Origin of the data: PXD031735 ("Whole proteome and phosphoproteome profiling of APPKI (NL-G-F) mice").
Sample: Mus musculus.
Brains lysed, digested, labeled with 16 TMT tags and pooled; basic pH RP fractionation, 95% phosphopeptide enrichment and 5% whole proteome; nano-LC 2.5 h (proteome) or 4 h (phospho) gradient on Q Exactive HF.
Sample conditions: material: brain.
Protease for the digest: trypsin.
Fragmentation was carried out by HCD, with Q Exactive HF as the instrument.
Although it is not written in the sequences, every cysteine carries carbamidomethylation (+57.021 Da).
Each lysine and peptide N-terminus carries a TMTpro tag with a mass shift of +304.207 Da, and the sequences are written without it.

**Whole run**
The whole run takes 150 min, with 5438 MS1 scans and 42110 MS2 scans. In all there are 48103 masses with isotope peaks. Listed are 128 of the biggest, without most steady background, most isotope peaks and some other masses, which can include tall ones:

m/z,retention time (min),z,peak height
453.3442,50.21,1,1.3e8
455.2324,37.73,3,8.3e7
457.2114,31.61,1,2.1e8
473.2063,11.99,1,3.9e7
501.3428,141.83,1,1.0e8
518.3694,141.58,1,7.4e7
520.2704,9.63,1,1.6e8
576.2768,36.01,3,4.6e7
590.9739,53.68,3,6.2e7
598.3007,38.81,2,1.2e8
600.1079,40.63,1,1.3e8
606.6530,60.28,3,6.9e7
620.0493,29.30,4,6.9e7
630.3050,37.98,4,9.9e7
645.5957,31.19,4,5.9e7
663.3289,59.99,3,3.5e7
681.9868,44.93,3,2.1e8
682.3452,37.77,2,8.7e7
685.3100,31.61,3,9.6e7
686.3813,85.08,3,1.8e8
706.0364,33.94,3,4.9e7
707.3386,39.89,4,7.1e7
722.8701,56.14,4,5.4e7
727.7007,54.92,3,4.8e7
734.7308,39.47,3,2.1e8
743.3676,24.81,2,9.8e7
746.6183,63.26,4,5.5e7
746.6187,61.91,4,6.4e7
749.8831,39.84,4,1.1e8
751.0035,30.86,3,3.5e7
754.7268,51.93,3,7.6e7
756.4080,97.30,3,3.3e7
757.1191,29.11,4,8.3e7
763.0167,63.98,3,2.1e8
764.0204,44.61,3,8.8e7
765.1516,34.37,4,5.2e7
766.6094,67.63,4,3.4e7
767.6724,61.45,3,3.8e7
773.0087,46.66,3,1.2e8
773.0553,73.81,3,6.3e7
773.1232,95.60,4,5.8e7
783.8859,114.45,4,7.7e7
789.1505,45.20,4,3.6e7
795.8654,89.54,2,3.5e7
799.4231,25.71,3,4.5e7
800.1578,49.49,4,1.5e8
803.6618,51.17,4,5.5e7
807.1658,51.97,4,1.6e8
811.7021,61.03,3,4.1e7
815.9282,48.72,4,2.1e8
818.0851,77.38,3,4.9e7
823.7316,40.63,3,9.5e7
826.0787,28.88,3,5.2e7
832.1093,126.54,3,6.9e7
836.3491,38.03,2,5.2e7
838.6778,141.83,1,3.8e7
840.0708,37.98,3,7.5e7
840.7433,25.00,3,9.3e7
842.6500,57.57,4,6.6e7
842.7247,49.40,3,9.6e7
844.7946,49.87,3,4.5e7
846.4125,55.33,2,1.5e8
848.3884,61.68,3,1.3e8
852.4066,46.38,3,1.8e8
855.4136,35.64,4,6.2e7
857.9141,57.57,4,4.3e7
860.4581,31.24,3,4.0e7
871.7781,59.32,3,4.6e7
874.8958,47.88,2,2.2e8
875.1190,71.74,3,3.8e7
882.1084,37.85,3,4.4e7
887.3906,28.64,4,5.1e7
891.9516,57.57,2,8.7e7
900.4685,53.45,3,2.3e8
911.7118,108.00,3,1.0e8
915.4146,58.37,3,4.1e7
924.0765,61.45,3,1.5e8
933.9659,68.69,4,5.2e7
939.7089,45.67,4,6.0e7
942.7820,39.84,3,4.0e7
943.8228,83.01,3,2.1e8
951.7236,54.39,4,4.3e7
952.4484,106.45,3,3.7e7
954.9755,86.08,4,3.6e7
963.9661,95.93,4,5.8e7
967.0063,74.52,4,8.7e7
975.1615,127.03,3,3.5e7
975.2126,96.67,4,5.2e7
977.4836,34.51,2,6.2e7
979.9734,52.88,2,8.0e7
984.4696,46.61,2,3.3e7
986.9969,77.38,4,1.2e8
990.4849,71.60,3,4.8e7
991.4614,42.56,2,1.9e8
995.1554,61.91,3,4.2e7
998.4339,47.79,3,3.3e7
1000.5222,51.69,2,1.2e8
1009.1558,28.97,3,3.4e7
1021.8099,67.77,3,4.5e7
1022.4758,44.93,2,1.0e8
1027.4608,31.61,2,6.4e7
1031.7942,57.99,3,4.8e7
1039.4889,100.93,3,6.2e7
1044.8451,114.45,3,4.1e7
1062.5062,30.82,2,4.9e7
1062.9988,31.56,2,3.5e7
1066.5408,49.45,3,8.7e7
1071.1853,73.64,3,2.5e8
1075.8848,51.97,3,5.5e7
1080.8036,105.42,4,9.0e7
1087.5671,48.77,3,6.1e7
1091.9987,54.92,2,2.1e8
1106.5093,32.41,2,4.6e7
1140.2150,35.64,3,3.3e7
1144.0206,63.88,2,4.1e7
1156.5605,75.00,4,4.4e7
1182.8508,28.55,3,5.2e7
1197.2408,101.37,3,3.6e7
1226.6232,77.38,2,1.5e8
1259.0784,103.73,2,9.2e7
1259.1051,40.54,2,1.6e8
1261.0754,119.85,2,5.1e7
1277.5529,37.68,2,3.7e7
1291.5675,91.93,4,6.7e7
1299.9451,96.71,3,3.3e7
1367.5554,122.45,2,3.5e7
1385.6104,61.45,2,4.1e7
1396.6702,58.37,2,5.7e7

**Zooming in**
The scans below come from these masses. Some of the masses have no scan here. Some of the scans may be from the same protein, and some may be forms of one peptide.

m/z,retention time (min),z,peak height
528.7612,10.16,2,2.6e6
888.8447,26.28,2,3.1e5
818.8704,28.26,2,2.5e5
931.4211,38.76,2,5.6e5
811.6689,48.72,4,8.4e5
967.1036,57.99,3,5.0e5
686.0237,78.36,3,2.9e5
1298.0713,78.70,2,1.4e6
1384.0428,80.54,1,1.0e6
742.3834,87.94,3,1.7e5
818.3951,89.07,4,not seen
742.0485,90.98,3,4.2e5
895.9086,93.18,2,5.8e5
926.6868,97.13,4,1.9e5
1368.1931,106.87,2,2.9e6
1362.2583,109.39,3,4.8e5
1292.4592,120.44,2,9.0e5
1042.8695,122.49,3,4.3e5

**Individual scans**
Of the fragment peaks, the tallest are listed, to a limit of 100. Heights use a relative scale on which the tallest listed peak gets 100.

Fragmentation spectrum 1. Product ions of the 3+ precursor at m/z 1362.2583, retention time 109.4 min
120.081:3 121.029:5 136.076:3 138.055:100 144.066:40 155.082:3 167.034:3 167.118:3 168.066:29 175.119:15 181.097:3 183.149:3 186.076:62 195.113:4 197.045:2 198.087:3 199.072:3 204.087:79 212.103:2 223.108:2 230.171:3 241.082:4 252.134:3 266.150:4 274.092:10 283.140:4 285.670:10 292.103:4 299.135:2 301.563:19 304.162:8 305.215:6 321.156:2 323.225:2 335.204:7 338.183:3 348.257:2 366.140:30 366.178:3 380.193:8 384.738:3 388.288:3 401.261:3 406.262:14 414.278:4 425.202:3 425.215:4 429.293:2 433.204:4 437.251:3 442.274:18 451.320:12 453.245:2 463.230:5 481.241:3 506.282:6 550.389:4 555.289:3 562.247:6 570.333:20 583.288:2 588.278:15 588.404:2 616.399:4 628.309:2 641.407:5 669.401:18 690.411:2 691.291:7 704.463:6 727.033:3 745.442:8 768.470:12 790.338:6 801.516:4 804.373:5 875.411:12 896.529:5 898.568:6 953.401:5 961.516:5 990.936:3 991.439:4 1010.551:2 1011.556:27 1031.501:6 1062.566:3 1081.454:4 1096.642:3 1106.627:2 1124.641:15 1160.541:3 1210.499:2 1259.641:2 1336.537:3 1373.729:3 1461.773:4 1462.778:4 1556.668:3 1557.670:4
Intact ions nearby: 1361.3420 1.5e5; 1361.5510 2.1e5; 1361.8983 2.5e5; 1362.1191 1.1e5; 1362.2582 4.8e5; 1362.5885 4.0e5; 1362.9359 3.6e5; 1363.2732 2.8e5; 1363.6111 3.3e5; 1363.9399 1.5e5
Sequences that fit:
  HQVVQDLPPANTFVGTGDTTS[+79.9663]TGS[+79.9663]EQYSDYSYR (0.10)
  HQVVQDLPPANT[+79.9663]FVGTGDTTSTGS[+79.9663]EQYSDYSYR (0.10)
  HQVVQDLPPANTFVGTGDT[+79.9663]TSTGS[+79.9663]EQYSDYSYR (0.10)
  HQVVQDLPPANTFVGT[+79.9663]GDTTSTGS[+79.9663]EQYSDYSYR (0.10)
Same sequence; the site is what is uncertain.
From: Protocadherin 1 (Pcdh1, F7BJK1), if the peptide is right
Fragment assignments (first sequence):
y1 175.119
y2 338.183
y3 425.215
y4 588.278
y6 790.338
y7 953.401
y8 1081.454
y9 1210.499
b1 442.274
b2 570.333
b2^2 285.670
b3 669.401
b3^2 335.204
b4 768.470
b4^2 384.738
b5 896.529
b6 1011.556
b6^2 506.282
b7 1124.641
y2-NH3 321.156
y11-H3PO4 1336.537
b7-H2O 1106.627
a1 414.278
a3 641.407
a7 1096.642
int PPA 266.150
int PAN 283.140
int PPAN 380.193
int PPANT 481.241
int PPANTF 628.309
imm(F) 120.081
imm(Y) 136.076
tag ion 305.215

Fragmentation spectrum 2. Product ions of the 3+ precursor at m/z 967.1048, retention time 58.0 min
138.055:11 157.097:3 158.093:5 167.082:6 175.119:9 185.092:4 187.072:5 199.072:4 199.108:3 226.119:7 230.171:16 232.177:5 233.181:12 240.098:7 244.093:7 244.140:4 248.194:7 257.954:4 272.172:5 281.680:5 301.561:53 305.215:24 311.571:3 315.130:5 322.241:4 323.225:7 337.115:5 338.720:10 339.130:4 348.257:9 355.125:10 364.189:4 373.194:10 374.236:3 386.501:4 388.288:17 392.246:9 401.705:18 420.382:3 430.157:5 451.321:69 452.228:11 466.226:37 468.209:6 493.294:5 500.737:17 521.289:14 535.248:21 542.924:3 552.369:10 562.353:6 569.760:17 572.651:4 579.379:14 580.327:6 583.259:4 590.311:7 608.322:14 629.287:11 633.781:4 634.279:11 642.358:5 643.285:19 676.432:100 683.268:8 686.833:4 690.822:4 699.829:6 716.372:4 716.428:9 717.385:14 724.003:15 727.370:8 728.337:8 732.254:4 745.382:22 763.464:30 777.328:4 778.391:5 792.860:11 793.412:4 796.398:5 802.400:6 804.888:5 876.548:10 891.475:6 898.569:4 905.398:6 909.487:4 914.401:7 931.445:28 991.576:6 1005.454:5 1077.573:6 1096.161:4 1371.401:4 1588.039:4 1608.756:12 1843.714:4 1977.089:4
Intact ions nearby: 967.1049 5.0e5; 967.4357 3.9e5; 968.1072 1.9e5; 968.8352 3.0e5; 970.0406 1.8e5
Sequences that fit:
  SESHGES[+79.9663]SS[+79.9663]ELGEQDLSPQK (0.55)
  SESHGES[+79.9663]S[+79.9663]SELGEQDLSPQK (0.40)
Same sequence; the site is what is uncertain.
From: NAC-alpha domain-containing protein 1 (Nacad, Q5SWP3)
Fragment assignments (first sequence):
y1 451.321
y2 579.379
y3 676.432
y3^2 338.720
y4 763.464
y5 876.548
y6 991.576
b1 392.246
b2 521.289
b3 608.322
b4 745.382
b4^2 373.194
b5 802.400
b5^2 401.705
b6 931.445
b6^2 466.226
y2-NH3 562.353
y2-NH3^2 281.680
b3-H2O 590.311
b4-H2O 727.370
b4-H2O^2 364.189
b7-H3PO4^2 500.737
b10-H2O^2 732.254
b12-H3PO4^2 777.328
a2 493.294
a3 580.327
a4 717.385
int SP-CO 157.097
int SP-H2O 167.082
int SP 185.092
int GE 187.072
int PQ 226.119
int QD 244.093
int GEQ 315.130
int GEQD 430.157
tag ion 305.215

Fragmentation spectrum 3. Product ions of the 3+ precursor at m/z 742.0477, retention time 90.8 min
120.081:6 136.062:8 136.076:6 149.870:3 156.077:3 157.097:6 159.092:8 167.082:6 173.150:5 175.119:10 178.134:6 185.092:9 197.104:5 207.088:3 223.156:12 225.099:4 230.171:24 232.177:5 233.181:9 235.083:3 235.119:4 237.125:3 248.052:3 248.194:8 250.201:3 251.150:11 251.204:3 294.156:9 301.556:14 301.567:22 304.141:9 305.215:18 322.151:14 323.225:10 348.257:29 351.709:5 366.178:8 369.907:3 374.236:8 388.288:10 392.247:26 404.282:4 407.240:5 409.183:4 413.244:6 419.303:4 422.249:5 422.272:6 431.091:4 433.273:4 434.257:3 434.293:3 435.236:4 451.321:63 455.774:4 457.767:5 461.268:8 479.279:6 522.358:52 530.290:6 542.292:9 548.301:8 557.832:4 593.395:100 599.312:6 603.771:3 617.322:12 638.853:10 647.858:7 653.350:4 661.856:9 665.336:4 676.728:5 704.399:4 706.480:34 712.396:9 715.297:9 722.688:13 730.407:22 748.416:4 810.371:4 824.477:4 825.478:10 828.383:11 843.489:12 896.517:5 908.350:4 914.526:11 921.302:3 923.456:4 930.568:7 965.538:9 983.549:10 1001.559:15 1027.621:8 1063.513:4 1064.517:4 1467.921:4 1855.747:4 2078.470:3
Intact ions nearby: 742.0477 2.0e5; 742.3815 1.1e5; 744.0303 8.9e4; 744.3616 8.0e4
Sequences that fit:
  SSS[+79.9663]S[+79.9663]LLASPSHIAAK (0.85)
  SSS[+79.9663]SLLAS[+79.9663]PSHIAAK (0.10)
Same sequence; the site is what is uncertain.
From: Extended synaptotagmin-2 (Esyt2, Q3TZZ7)
Fragment assignments (first sequence):
y1 451.321
y2 522.358
y3 593.395
y4 706.480
y5^2 422.272
y6 930.568
y7 1027.621
y8^2 557.832
b1 392.247
b2 479.279
y1-NH3 434.293
b2-H2O 461.268
b3-H3PO4 548.301
b4-H3PO4 715.297
b5-H3PO4 828.383
b5-H2O 908.350
int PSH-H2O 304.141
int PSH 322.151
int SPSH 409.183
int PSHI 435.236
tag ion 305.215

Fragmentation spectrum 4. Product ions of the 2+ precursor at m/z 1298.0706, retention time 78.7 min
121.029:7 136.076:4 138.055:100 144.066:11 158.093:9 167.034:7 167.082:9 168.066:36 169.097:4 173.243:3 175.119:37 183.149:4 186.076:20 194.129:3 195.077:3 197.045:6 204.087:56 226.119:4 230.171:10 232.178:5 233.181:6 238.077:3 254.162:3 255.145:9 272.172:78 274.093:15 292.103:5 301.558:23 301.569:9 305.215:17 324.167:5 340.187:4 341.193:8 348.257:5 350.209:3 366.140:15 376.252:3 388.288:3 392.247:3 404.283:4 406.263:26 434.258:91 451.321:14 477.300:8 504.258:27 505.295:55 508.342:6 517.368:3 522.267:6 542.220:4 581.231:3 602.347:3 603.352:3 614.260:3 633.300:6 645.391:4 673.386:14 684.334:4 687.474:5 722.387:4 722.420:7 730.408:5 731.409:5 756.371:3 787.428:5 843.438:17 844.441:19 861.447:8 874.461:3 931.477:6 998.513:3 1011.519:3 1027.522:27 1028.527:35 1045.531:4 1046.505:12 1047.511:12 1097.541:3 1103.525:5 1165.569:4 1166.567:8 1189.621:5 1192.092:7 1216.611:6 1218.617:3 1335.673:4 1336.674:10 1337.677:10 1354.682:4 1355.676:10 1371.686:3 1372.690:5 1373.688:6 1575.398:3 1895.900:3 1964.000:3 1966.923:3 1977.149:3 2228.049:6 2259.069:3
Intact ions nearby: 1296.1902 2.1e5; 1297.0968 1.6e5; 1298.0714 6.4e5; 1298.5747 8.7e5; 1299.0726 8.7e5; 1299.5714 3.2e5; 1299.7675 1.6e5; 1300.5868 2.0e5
Sequences that fit:
  EAPAGGSGDGLSS[+79.9663]PSPLEYS[+79.9663]PR (0.80)
  EAPAGGSGDGLS[+79.9663]SPSPLEYS[+79.9663]PR (0.10)
Same sequence; the site is what is uncertain.
From: Rootletin (Crocc, Q8CJ40)
Fragment assignments (first sequence):
y1 175.119
y2 272.172
b1 434.258
b2 505.295
b3 602.347
b4 673.386
b5 730.408
b6 787.428
b7 874.461
b8 931.477
b9 1046.505
b10 1103.525
b11 1216.611
y1-NH3 158.093
y2-H2O 254.162
y2-NH3 255.145
y3-H3PO4 341.193
y4-H3PO4 504.258
y5-H3PO4 633.300
y7-H3PO4 843.438
y9-H3PO4 1027.522
a1 406.263
a2 477.300
a4 645.391
int AP 169.097
int PAG 226.119
int PLE 340.187
imm(Y) 136.076
tag ion 305.215
y9-H3PO4 13C 1028.527
b9 13C 1047.511

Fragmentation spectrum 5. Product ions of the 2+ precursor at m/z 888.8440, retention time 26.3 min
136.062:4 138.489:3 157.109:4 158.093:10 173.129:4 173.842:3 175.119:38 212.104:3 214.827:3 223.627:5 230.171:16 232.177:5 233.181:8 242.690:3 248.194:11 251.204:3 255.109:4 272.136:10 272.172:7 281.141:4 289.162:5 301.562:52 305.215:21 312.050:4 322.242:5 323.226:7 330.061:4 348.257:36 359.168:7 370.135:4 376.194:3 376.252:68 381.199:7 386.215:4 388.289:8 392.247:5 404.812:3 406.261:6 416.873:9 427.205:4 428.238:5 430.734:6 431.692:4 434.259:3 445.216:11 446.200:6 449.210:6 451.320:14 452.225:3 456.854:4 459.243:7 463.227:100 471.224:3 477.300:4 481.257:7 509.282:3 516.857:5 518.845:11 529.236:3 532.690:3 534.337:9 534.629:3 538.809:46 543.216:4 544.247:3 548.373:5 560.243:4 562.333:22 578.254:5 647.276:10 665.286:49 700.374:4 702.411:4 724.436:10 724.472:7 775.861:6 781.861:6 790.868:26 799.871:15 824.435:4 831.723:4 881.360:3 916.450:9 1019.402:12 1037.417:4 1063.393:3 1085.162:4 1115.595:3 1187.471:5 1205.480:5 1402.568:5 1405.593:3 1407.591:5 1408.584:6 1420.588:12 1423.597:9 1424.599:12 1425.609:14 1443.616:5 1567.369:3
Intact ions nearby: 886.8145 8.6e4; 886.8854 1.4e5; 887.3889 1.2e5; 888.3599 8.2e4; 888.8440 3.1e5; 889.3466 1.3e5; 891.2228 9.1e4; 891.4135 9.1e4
Sequences that fit:
  AWS[+79.9663]S[+79.9663]TDSDSSNR (0.95)
From: cAMP-regulated phosphoprotein 21 (Arpp21, Q9DCB4)
Fragment assignments:
y1 175.119
y2 289.162
y3 376.194
y4 463.227
y5 578.254
y6 665.286
y8 881.360
b1 376.252
b2 562.333
y1-H2O 157.109
y1-NH3 158.093
y2-NH3 272.136
y3-NH3 359.168
y4-H2O 445.216
y4-NH3 446.200
y5-H2O 560.243
y6-H2O 647.276
a1 348.257
a2 534.337
tag ion 305.215

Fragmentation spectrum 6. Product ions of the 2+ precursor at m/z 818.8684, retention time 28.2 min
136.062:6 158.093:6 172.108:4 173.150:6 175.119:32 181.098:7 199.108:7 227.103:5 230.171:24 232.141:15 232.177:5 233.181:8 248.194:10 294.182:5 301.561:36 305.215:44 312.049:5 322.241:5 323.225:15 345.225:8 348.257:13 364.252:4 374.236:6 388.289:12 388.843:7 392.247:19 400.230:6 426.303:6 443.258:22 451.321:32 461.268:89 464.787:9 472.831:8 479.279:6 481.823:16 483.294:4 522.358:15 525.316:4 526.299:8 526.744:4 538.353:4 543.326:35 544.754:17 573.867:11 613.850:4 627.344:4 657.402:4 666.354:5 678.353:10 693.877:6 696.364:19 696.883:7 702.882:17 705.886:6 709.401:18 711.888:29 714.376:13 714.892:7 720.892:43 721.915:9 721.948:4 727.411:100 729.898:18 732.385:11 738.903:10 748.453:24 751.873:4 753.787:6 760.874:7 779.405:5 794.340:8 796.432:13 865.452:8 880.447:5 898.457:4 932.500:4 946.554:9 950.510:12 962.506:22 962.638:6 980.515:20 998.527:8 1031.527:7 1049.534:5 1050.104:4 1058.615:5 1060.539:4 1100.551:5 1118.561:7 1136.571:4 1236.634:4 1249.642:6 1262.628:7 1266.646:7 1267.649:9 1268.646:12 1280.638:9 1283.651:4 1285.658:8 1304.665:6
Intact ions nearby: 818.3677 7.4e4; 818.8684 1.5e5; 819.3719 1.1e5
Sequences that fit:
  SS[+79.9663]PSS[+79.9663]PSPTLGR (0.65)
  SS[+79.9663]PSSPS[+79.9663]PTLGR (0.25)
  SSPS[+79.9663]S[+79.9663]PSPTLGR (0.05)
Same sequence; the site is what is uncertain.
From: Transmembrane protein 245 (Tmem245, B1AZA5)
Fragment assignments (first sequence):
y1 175.119
y2 232.141
y3 345.225
y5 543.326
y7 727.411
b1 392.247
y1-NH3 158.093
y5-H2O 525.316
y5-NH3 526.299
y7-H2O 709.401
y8-H3PO4 796.432
y10-H3PO4 980.515
b2-H3PO4 461.268
a1 364.252
tag ion 305.215

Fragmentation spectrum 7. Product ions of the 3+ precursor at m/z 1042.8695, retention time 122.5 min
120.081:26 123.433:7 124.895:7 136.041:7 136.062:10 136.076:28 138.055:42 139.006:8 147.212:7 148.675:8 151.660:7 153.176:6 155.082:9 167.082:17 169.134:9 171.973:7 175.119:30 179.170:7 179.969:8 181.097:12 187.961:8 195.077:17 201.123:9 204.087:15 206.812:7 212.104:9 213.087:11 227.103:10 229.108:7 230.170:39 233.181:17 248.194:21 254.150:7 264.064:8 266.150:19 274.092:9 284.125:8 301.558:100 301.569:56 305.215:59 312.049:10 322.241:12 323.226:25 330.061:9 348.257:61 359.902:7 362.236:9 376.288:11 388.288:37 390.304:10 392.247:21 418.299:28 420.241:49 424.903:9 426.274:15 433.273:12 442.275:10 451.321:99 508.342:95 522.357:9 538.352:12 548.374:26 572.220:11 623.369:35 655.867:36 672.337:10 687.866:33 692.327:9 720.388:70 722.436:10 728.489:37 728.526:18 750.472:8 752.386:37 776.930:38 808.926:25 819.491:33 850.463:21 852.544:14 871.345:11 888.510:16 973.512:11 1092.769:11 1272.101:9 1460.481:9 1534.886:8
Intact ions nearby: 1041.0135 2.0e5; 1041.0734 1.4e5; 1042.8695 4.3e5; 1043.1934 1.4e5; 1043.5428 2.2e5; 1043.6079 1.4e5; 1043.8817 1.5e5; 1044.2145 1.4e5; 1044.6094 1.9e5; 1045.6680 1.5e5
Sequences that fit:
  DKPM[+15.9949]YDEIFYTLS[+79.9663]PVDGK (0.90)
From: EH domain-containing protein 3 (Ehd3, Q9QXY6)
Fragment assignments:
y1 451.321
y2 508.342
y3 623.369
y4 722.436
y5 819.491
b1 420.241
b2 852.544
b6^2 687.866
b7^2 752.386
b8^2 808.926
y6-H3PO4 888.510
a1 392.247
imm(F) 120.081
imm(Y) 136.076
tag ion 305.215

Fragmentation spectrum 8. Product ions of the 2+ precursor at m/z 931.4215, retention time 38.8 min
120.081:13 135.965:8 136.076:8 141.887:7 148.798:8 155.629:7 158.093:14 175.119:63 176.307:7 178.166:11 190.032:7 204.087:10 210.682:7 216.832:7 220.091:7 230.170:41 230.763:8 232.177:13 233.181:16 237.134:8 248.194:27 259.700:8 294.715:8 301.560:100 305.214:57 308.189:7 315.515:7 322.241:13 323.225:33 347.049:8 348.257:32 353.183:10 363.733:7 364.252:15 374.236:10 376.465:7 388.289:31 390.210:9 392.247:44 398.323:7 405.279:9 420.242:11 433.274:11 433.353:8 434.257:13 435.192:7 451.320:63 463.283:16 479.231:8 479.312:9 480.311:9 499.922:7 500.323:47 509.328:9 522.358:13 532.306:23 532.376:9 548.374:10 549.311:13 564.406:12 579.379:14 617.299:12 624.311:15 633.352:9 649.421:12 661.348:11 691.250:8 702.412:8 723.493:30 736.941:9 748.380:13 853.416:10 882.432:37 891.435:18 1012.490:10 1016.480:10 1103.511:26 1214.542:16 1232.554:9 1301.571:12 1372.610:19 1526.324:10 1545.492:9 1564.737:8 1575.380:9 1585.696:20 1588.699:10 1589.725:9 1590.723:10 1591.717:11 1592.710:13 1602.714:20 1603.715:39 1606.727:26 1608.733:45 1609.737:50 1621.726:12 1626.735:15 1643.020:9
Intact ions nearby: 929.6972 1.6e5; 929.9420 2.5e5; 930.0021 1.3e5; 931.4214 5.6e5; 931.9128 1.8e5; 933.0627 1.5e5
Sequences that fit:
  SAS[+79.9663]ESYTQSFQSR (0.99)
From: Phosphatidylinositol 4-kinase type 2-alpha (Pi4k2a, Q2TBE6)
Fragment assignments:
y1 175.119
y3 390.210
y5 624.311
y7 853.416
y8 1016.480
y9 1103.511
y10 1232.554
b1 392.247
b2 463.283
y1-NH3 158.093
y10-H2O 1214.542
y11-H3PO4 1301.571
y12-H3PO4 1372.610
b3-H3PO4 532.306
b4-H3PO4 661.348
b5-H3PO4 748.380
b7-H3PO4 1012.490
a1 364.252
p-H3PO4^2 882.432
imm(F) 120.081
imm(Y) 136.076
tag ion 305.214

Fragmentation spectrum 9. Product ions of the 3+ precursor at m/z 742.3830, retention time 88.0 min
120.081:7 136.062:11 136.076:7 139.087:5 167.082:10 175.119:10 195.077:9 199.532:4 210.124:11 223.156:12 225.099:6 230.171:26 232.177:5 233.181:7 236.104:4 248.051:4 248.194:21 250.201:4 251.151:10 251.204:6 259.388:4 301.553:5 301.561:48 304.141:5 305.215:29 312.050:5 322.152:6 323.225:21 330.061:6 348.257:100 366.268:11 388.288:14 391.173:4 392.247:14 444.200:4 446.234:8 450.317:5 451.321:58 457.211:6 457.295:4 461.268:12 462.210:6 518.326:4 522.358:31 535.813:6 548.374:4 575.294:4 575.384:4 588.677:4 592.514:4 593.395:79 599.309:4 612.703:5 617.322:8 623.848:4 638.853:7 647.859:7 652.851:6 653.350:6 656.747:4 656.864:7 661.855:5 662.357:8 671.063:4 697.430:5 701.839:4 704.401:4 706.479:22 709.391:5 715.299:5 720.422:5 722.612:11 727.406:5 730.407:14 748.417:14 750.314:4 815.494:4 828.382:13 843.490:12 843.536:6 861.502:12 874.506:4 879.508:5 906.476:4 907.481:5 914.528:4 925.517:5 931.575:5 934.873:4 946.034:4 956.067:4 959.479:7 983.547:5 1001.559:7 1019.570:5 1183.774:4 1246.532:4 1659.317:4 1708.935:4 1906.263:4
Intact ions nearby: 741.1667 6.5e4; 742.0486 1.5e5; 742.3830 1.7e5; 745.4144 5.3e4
Sequences that fit:
  SS[+79.9663]SSLLASPS[+79.9663]HIAAK at M+1 (0.45)
  SSS[+79.9663]SLLASPS[+79.9663]HIAAK at M+1 (0.20)
  SS[+79.9663]SSLLAS[+79.9663]PSHIAAK at M+1 (0.15)
  SSS[+79.9663]SLLAS[+79.9663]PSHIAAK at M+1 (0.05)
Same sequence; the site is what is uncertain.
From: Extended synaptotagmin-2 (Esyt2, Q3TZZ7)
Fragment assignments (first sequence):
y1 451.321
y2 522.358
y3 593.395
y4 706.479
y5 843.536
b1 392.247
b6 959.479
y3-H2O 575.384
y11-H3PO4^2 697.430
b2-H3PO4 461.268
b4-H2O 715.299
b5-H3PO4 748.417
b5-H2O 828.382
b6-H3PO4 861.502
b8-H3PO4 1019.570
p-H3PO4^3 709.391
tag ion 305.215

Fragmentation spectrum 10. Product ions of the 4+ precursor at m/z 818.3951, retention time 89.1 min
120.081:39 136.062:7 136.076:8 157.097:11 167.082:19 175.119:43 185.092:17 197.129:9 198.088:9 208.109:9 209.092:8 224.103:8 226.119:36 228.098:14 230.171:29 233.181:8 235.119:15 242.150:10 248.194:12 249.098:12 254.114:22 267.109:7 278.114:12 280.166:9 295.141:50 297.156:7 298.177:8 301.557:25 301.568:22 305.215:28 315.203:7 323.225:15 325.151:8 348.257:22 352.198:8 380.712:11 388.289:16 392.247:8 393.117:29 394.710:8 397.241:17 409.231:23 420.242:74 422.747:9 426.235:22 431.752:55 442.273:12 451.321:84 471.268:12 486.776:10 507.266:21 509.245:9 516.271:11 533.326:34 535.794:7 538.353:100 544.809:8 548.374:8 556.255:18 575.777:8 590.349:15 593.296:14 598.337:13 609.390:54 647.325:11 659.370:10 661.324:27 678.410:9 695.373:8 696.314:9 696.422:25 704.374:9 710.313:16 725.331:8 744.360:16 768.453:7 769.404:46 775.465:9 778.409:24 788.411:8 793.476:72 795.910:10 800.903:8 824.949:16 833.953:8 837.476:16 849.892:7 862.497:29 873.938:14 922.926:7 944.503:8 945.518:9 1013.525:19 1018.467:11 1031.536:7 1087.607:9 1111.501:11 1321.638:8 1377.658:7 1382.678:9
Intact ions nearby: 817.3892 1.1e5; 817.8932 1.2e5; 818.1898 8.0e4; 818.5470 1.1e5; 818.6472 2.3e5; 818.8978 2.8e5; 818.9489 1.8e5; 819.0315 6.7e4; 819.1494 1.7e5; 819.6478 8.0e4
Sequences that fit:
  HYRS[+79.9663]NS[+79.9663]PLPSIQLQPQS[+79.9663]PSASK (0.50)
  HY[+79.9663]RSNS[+79.9663]PLPSIQLQPQS[+79.9663]PSASK (0.15)
Same sequence; the site is what is uncertain.
From: Protocadherin 1 (Pcdh1, F7BJK1), if the peptide is right
Fragment assignments (first sequence):
y1 451.321
y2 538.353
y3 609.390
y4 696.422
y5 793.476
y5^2 397.241
y8^2 593.296
b1 442.273
b8^2 710.313
b12^2 922.926
y4-H2O 678.410
y5-H2O 775.465
y6-H3PO4 862.497
y6-H3PO4^2 431.752
y8-H3PO4 1087.607
b5-H3PO4 944.503
b6-H3PO4 1111.501
b6-H3PO4^2 556.255
b8-H3PO4 1321.638
b8-H3PO4^2 661.324
b11-H2O^2 849.892
b12-H3PO4^2 873.938
int LPS-H2O 280.166
int LPS 298.177
int PQS[+79.9663] 393.117
int PSIQ 426.235
imm(Y) 136.076
tag ion 305.215

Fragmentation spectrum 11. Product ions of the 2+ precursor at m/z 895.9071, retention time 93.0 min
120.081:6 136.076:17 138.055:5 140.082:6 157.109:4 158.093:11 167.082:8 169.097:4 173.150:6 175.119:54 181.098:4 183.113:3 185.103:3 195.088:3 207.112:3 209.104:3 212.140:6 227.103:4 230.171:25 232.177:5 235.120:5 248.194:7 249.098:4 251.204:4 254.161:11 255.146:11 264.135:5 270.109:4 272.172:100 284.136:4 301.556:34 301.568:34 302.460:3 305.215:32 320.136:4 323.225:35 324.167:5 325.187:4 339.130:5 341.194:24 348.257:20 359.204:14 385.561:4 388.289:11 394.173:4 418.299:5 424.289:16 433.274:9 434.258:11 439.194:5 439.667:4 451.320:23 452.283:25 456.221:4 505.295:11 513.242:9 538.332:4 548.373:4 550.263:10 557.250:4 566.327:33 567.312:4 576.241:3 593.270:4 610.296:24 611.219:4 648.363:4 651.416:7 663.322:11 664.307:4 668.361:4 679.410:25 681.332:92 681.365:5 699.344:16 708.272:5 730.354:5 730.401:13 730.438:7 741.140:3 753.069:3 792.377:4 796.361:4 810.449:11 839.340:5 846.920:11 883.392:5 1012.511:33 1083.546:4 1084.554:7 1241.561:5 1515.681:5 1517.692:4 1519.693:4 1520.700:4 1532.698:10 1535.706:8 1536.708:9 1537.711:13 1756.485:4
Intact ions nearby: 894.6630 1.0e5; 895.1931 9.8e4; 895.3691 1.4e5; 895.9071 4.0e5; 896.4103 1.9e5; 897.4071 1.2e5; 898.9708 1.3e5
Sequences that fit:
  FNLMSDAPGDS[+79.9663]PR (0.99)
From: Protocadherin 1 (Pcdh1, F7BJK1)
Fragment assignments:
y1 175.119
y2 272.172
y5 611.219
y6 708.272
b1 452.283
b2 566.327
b3 679.410
b4 810.449
b6 1012.511
b7 1083.546
y1-H2O 157.109
y1-NH3 158.093
y2-H2O 254.161
y2-NH3 255.146
y3-H3PO4 341.194
y4-H3PO4 456.221
y5-H3PO4 513.242
y6-H3PO4 610.296
y7-H3PO4 681.332
y8-H3PO4 796.361
y9-H3PO4 883.392
y12-H3PO4 1241.561
a1 424.289
a2 538.332
a3 651.416
p-H3PO4^2 846.920
int AP 169.097
int PGD 270.109
imm(F) 120.081
tag ion 305.215

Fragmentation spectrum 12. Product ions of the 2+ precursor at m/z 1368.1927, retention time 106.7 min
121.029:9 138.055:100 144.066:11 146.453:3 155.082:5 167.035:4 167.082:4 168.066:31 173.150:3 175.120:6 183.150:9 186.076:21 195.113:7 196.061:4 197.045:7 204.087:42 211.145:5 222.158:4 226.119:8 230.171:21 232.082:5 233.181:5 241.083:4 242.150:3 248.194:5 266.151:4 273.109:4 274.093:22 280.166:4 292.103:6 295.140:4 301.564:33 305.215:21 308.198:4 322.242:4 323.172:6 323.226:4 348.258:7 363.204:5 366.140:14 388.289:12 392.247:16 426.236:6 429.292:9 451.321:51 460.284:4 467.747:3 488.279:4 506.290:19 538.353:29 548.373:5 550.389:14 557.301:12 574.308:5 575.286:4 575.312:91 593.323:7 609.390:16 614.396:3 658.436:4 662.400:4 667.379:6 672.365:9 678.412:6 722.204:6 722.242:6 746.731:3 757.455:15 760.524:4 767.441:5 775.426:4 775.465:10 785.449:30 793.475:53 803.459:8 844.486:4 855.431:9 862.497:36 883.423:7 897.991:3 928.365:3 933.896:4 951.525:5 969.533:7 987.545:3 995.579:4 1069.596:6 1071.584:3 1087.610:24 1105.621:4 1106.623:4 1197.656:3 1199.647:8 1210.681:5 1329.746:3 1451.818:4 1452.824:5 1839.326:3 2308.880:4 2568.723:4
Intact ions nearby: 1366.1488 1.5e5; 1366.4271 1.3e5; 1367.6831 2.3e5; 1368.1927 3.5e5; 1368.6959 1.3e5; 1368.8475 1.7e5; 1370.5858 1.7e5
Sequences that fit:
  SNS[+79.9663]PLPSIQLQPQS[+79.9663]PSASK at M+1 (0.85)
  SNSPLPS[+79.9663]IQLQPQS[+79.9663]PSASK at M+1 (0.05)
Same sequence; the site is what is uncertain.
From: Protocadherin 1 (Pcdh1, F7BJK1)
Fragment assignments (first sequence):
y1 451.321
y2 538.353
y3 609.390
y5 793.475
b1 392.247
b2 506.290
b5 883.423
y4-H2O 678.412
y5-H2O 775.465
y6-H3PO4 862.497
y8-H3PO4 1087.610
b2-H2O 488.279
b3-H3PO4 575.312
b4-H3PO4 672.365
b5-H3PO4 785.449
b7-H3PO4 969.533
b9-H3PO4 1210.681
b11-H3PO4 1451.818
a5 855.431
int PLP 308.198
int PSIQ 426.236
int PSIQLQ 667.379
tag ion 305.215
b11-H3PO4 13C 1452.824

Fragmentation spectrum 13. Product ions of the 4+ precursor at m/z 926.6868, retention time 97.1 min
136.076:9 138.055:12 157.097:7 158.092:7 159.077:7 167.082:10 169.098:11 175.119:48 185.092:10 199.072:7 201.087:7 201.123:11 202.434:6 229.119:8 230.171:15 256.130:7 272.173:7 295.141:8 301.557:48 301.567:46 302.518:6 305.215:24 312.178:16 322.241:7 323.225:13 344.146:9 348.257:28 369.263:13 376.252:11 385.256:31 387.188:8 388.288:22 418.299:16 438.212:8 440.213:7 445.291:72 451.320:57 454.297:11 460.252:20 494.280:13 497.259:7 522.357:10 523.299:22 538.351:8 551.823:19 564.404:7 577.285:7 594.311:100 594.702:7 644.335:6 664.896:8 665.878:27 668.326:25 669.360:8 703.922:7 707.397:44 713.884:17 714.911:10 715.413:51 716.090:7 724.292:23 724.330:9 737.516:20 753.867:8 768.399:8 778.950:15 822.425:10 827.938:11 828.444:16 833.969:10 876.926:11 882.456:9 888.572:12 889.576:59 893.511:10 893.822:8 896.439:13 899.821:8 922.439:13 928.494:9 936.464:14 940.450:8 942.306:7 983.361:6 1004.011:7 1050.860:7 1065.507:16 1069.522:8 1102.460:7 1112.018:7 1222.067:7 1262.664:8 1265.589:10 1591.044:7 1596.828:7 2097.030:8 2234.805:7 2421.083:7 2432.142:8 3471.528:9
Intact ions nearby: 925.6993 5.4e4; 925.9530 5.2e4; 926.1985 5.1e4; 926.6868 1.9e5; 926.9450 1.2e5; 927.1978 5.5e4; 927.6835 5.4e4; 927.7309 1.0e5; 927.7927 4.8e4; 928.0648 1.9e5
Sequences that fit:
  KS[+79.9663]T[+79.9663]PPSSAIDIDATGLDAEENDIPANHR at M+1 (0.35)
  KST[+79.9663]PPSS[+79.9663]AIDIDATGLDAEENDIPANHR at M+1 (0.25)
  KST[+79.9663]PPS[+79.9663]SAIDIDATGLDAEENDIPANHR at M+1 (0.20)
Same sequence; the site is what is uncertain.
From: Voltage-dependent L-type calcium channel subunit beta-2 (Cacnb2, Q8CC27)
Fragment assignments (first sequence):
y1 175.119
y2 312.178
y4 497.259
y5 594.311
y6 707.397
y7 822.425
y8 936.464
y9 1065.507
y11 1265.589
b1 737.516
b1^2 369.263
b10^2 876.926
y1-NH3 158.092
y5-NH3 577.285
b3-H3PO4^2 494.280
b8-H3PO4^2 713.884
b8-H2O^2 753.867
b10-H3PO4^2 827.938
int DID 344.146
int SAID 387.188
int NDIP 440.213
tag ion 305.215
b10-H3PO4^2 13C 828.444

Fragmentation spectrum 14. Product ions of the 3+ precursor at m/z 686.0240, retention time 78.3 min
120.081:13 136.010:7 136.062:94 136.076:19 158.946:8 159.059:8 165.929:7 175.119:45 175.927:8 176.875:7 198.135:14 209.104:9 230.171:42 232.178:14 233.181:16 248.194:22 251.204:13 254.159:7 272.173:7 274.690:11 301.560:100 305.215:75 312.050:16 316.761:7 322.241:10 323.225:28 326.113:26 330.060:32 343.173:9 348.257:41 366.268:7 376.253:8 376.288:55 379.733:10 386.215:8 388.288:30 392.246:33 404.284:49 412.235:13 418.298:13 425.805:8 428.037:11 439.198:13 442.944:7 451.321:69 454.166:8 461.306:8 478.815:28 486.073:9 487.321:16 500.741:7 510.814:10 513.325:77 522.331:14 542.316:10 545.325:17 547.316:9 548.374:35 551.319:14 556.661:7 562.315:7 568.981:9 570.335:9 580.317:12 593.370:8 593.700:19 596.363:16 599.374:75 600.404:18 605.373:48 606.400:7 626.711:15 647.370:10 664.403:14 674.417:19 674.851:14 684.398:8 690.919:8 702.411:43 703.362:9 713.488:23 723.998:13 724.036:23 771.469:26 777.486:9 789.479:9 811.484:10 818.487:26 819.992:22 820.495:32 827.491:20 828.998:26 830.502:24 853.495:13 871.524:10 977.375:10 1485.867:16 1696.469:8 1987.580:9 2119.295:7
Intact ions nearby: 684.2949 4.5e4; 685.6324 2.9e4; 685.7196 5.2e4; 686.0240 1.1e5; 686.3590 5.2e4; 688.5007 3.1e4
Sequences that fit:
  VM[+15.9949]LLSRS[+79.9663]PS[+79.9663]GPK (0.95)
From: Receptor-type tyrosine-protein phosphatase epsilon (Ptpre, P49446)
Fragment assignments:
y1 451.321
y2 548.374
y2^2 274.690
b1 404.284
b2 551.319
b3 664.403
b4 777.486
b6^2 510.814
y4-H3PO4 674.417
y5-H3PO4 771.469
b2-CH4SO 487.321
b3-CH4SO 600.404
b4-CH4SO 713.488
b7-H3PO4^2 545.325
a1 376.288
tag ion 305.215

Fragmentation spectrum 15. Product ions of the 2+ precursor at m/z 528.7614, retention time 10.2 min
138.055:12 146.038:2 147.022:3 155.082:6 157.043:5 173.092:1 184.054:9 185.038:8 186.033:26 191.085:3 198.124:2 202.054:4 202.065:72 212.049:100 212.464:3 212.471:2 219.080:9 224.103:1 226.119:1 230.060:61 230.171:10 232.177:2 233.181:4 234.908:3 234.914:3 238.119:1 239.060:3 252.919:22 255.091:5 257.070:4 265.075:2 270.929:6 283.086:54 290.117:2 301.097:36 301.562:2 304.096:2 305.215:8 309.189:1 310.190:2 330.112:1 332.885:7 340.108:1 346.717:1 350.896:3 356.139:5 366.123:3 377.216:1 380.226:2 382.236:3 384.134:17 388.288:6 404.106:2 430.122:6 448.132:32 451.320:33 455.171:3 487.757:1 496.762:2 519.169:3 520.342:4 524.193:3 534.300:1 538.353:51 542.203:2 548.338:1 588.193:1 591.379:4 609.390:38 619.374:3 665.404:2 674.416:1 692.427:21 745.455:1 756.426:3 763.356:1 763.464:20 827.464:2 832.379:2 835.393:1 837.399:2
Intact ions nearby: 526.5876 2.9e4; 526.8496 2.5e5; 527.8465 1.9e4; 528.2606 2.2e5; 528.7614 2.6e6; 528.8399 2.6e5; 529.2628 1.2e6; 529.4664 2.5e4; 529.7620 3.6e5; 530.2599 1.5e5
Sequences that fit: not identified

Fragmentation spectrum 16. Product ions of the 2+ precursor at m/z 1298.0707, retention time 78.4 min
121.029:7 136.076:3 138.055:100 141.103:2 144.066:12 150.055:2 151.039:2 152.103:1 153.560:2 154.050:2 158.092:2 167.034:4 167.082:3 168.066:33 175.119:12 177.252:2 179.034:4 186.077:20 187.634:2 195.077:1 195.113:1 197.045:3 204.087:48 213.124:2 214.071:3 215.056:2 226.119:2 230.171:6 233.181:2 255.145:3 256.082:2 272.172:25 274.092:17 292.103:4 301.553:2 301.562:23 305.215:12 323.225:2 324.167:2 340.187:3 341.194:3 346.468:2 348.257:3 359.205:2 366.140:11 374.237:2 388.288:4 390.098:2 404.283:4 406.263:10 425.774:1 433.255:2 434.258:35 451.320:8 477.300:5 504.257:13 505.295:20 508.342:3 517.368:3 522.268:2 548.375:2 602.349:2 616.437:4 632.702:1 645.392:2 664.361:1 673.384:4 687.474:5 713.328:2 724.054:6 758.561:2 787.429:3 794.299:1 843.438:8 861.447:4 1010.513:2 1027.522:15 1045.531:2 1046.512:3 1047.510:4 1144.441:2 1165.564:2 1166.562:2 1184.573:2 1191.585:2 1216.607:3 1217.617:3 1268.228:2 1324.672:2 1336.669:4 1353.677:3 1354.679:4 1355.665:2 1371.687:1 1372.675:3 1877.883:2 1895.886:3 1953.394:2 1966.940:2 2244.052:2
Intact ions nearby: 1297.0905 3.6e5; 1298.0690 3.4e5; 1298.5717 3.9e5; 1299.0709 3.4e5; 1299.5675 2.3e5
Sequences that fit:
  EAPAGGSGDGLSS[+79.9663]PS[+79.9663]PLEYSPR (0.75)
  EAPAGGSGDGLSS[+79.9663]PSPLEYS[+79.9663]PR (0.10)
  EAPAGGSGDGLS[+79.9663]SPS[+79.9663]PLEYSPR (0.05)
Same sequence; the site is what is uncertain.
From: Rootletin (Crocc, Q8CJ40)
Fragment assignments (first sequence):
y1 175.119
y2 272.172
y3 359.205
y4 522.268
y7 861.447
b1 434.258
b2 505.295
b3 602.349
b4 673.384
b6 787.429
b9 1046.512
b11 1216.607
y1-NH3 158.092
y2-NH3 255.145
y3-H2O 341.194
y4-H2O 504.257
y7-H2O 843.438
y9-H3PO4 1027.522
b13-H3PO4 1372.675
a1 406.263
a2 477.300
a4 645.392
int PAG 226.119
int PLE 340.187
imm(Y) 136.076
tag ion 305.215
b11 13C 1217.617

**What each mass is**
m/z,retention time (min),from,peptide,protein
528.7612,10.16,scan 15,unknown,-
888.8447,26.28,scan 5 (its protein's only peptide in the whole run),AWS[+79.9663]S[+79.9663]TDSDSSNR,Arpp21 (rests on one peptide)
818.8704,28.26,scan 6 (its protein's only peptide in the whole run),SS[+79.9663]PSS[+79.9663]PSPTLGR (site uncertain),Tmem245 (rests on one peptide)
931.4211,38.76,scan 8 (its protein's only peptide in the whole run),SAS[+79.9663]ESYTQSFQSR,Pi4k2a (rests on one peptide)
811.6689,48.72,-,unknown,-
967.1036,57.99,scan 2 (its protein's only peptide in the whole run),SESHGES[+79.9663]SS[+79.9663]ELGEQDLSPQK (site uncertain),Nacad (rests on one peptide)
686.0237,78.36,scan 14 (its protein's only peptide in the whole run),VM[+15.9949]LLSRS[+79.9663]PS[+79.9663]GPK,Ptpre (rests on one peptide)
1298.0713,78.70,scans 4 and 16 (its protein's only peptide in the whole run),EAPAGGSGDGLSS[+79.9663]PSPLEYS[+79.9663]PR (site uncertain),Crocc (rests on one peptide)
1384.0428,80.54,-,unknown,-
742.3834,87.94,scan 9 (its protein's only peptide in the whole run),SS[+79.9663]SSLLASPS[+79.9663]HIAAK at M+1 (site uncertain),Esyt2 (rests on one peptide)
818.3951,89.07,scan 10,HYRS[+79.9663]NS[+79.9663]PLPSIQLQPQS[+79.9663]PSASK (only a guess),"Pcdh1, if the peptide is right"
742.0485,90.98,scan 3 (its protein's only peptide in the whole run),SSS[+79.9663]S[+79.9663]LLASPSHIAAK (site uncertain),Esyt2 (rests on one peptide)
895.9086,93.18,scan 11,FNLMSDAPGDS[+79.9663]PR,Pcdh1
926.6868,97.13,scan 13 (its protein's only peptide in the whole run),KS[+79.9663]T[+79.9663]PPSSAIDIDATGLDAEENDIPANHR at M+1 (site uncertain),Cacnb2 (rests on one peptide)
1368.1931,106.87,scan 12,SNS[+79.9663]PLPSIQLQPQS[+79.9663]PSASK at M+1 (site uncertain),Pcdh1
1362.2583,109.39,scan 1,HQVVQDLPPANTFVGTGDTTS[+79.9663]TGS[+79.9663]EQYSDYSYR (only a guess),"Pcdh1, if the peptide is right"
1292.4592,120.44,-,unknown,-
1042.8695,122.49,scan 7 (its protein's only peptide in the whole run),DKPM[+15.9949]YDEIFYTLS[+79.9663]PVDGK,Ehd3 (rests on one peptide)

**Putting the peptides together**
- Scans 11 and 12: 2 peptides of Protocadherin 1 (Pcdh1, F7BJK1). These scans cover residues 778-790 and 810-828 of its 1077 residues. Scans 1 and 10 may belong here too.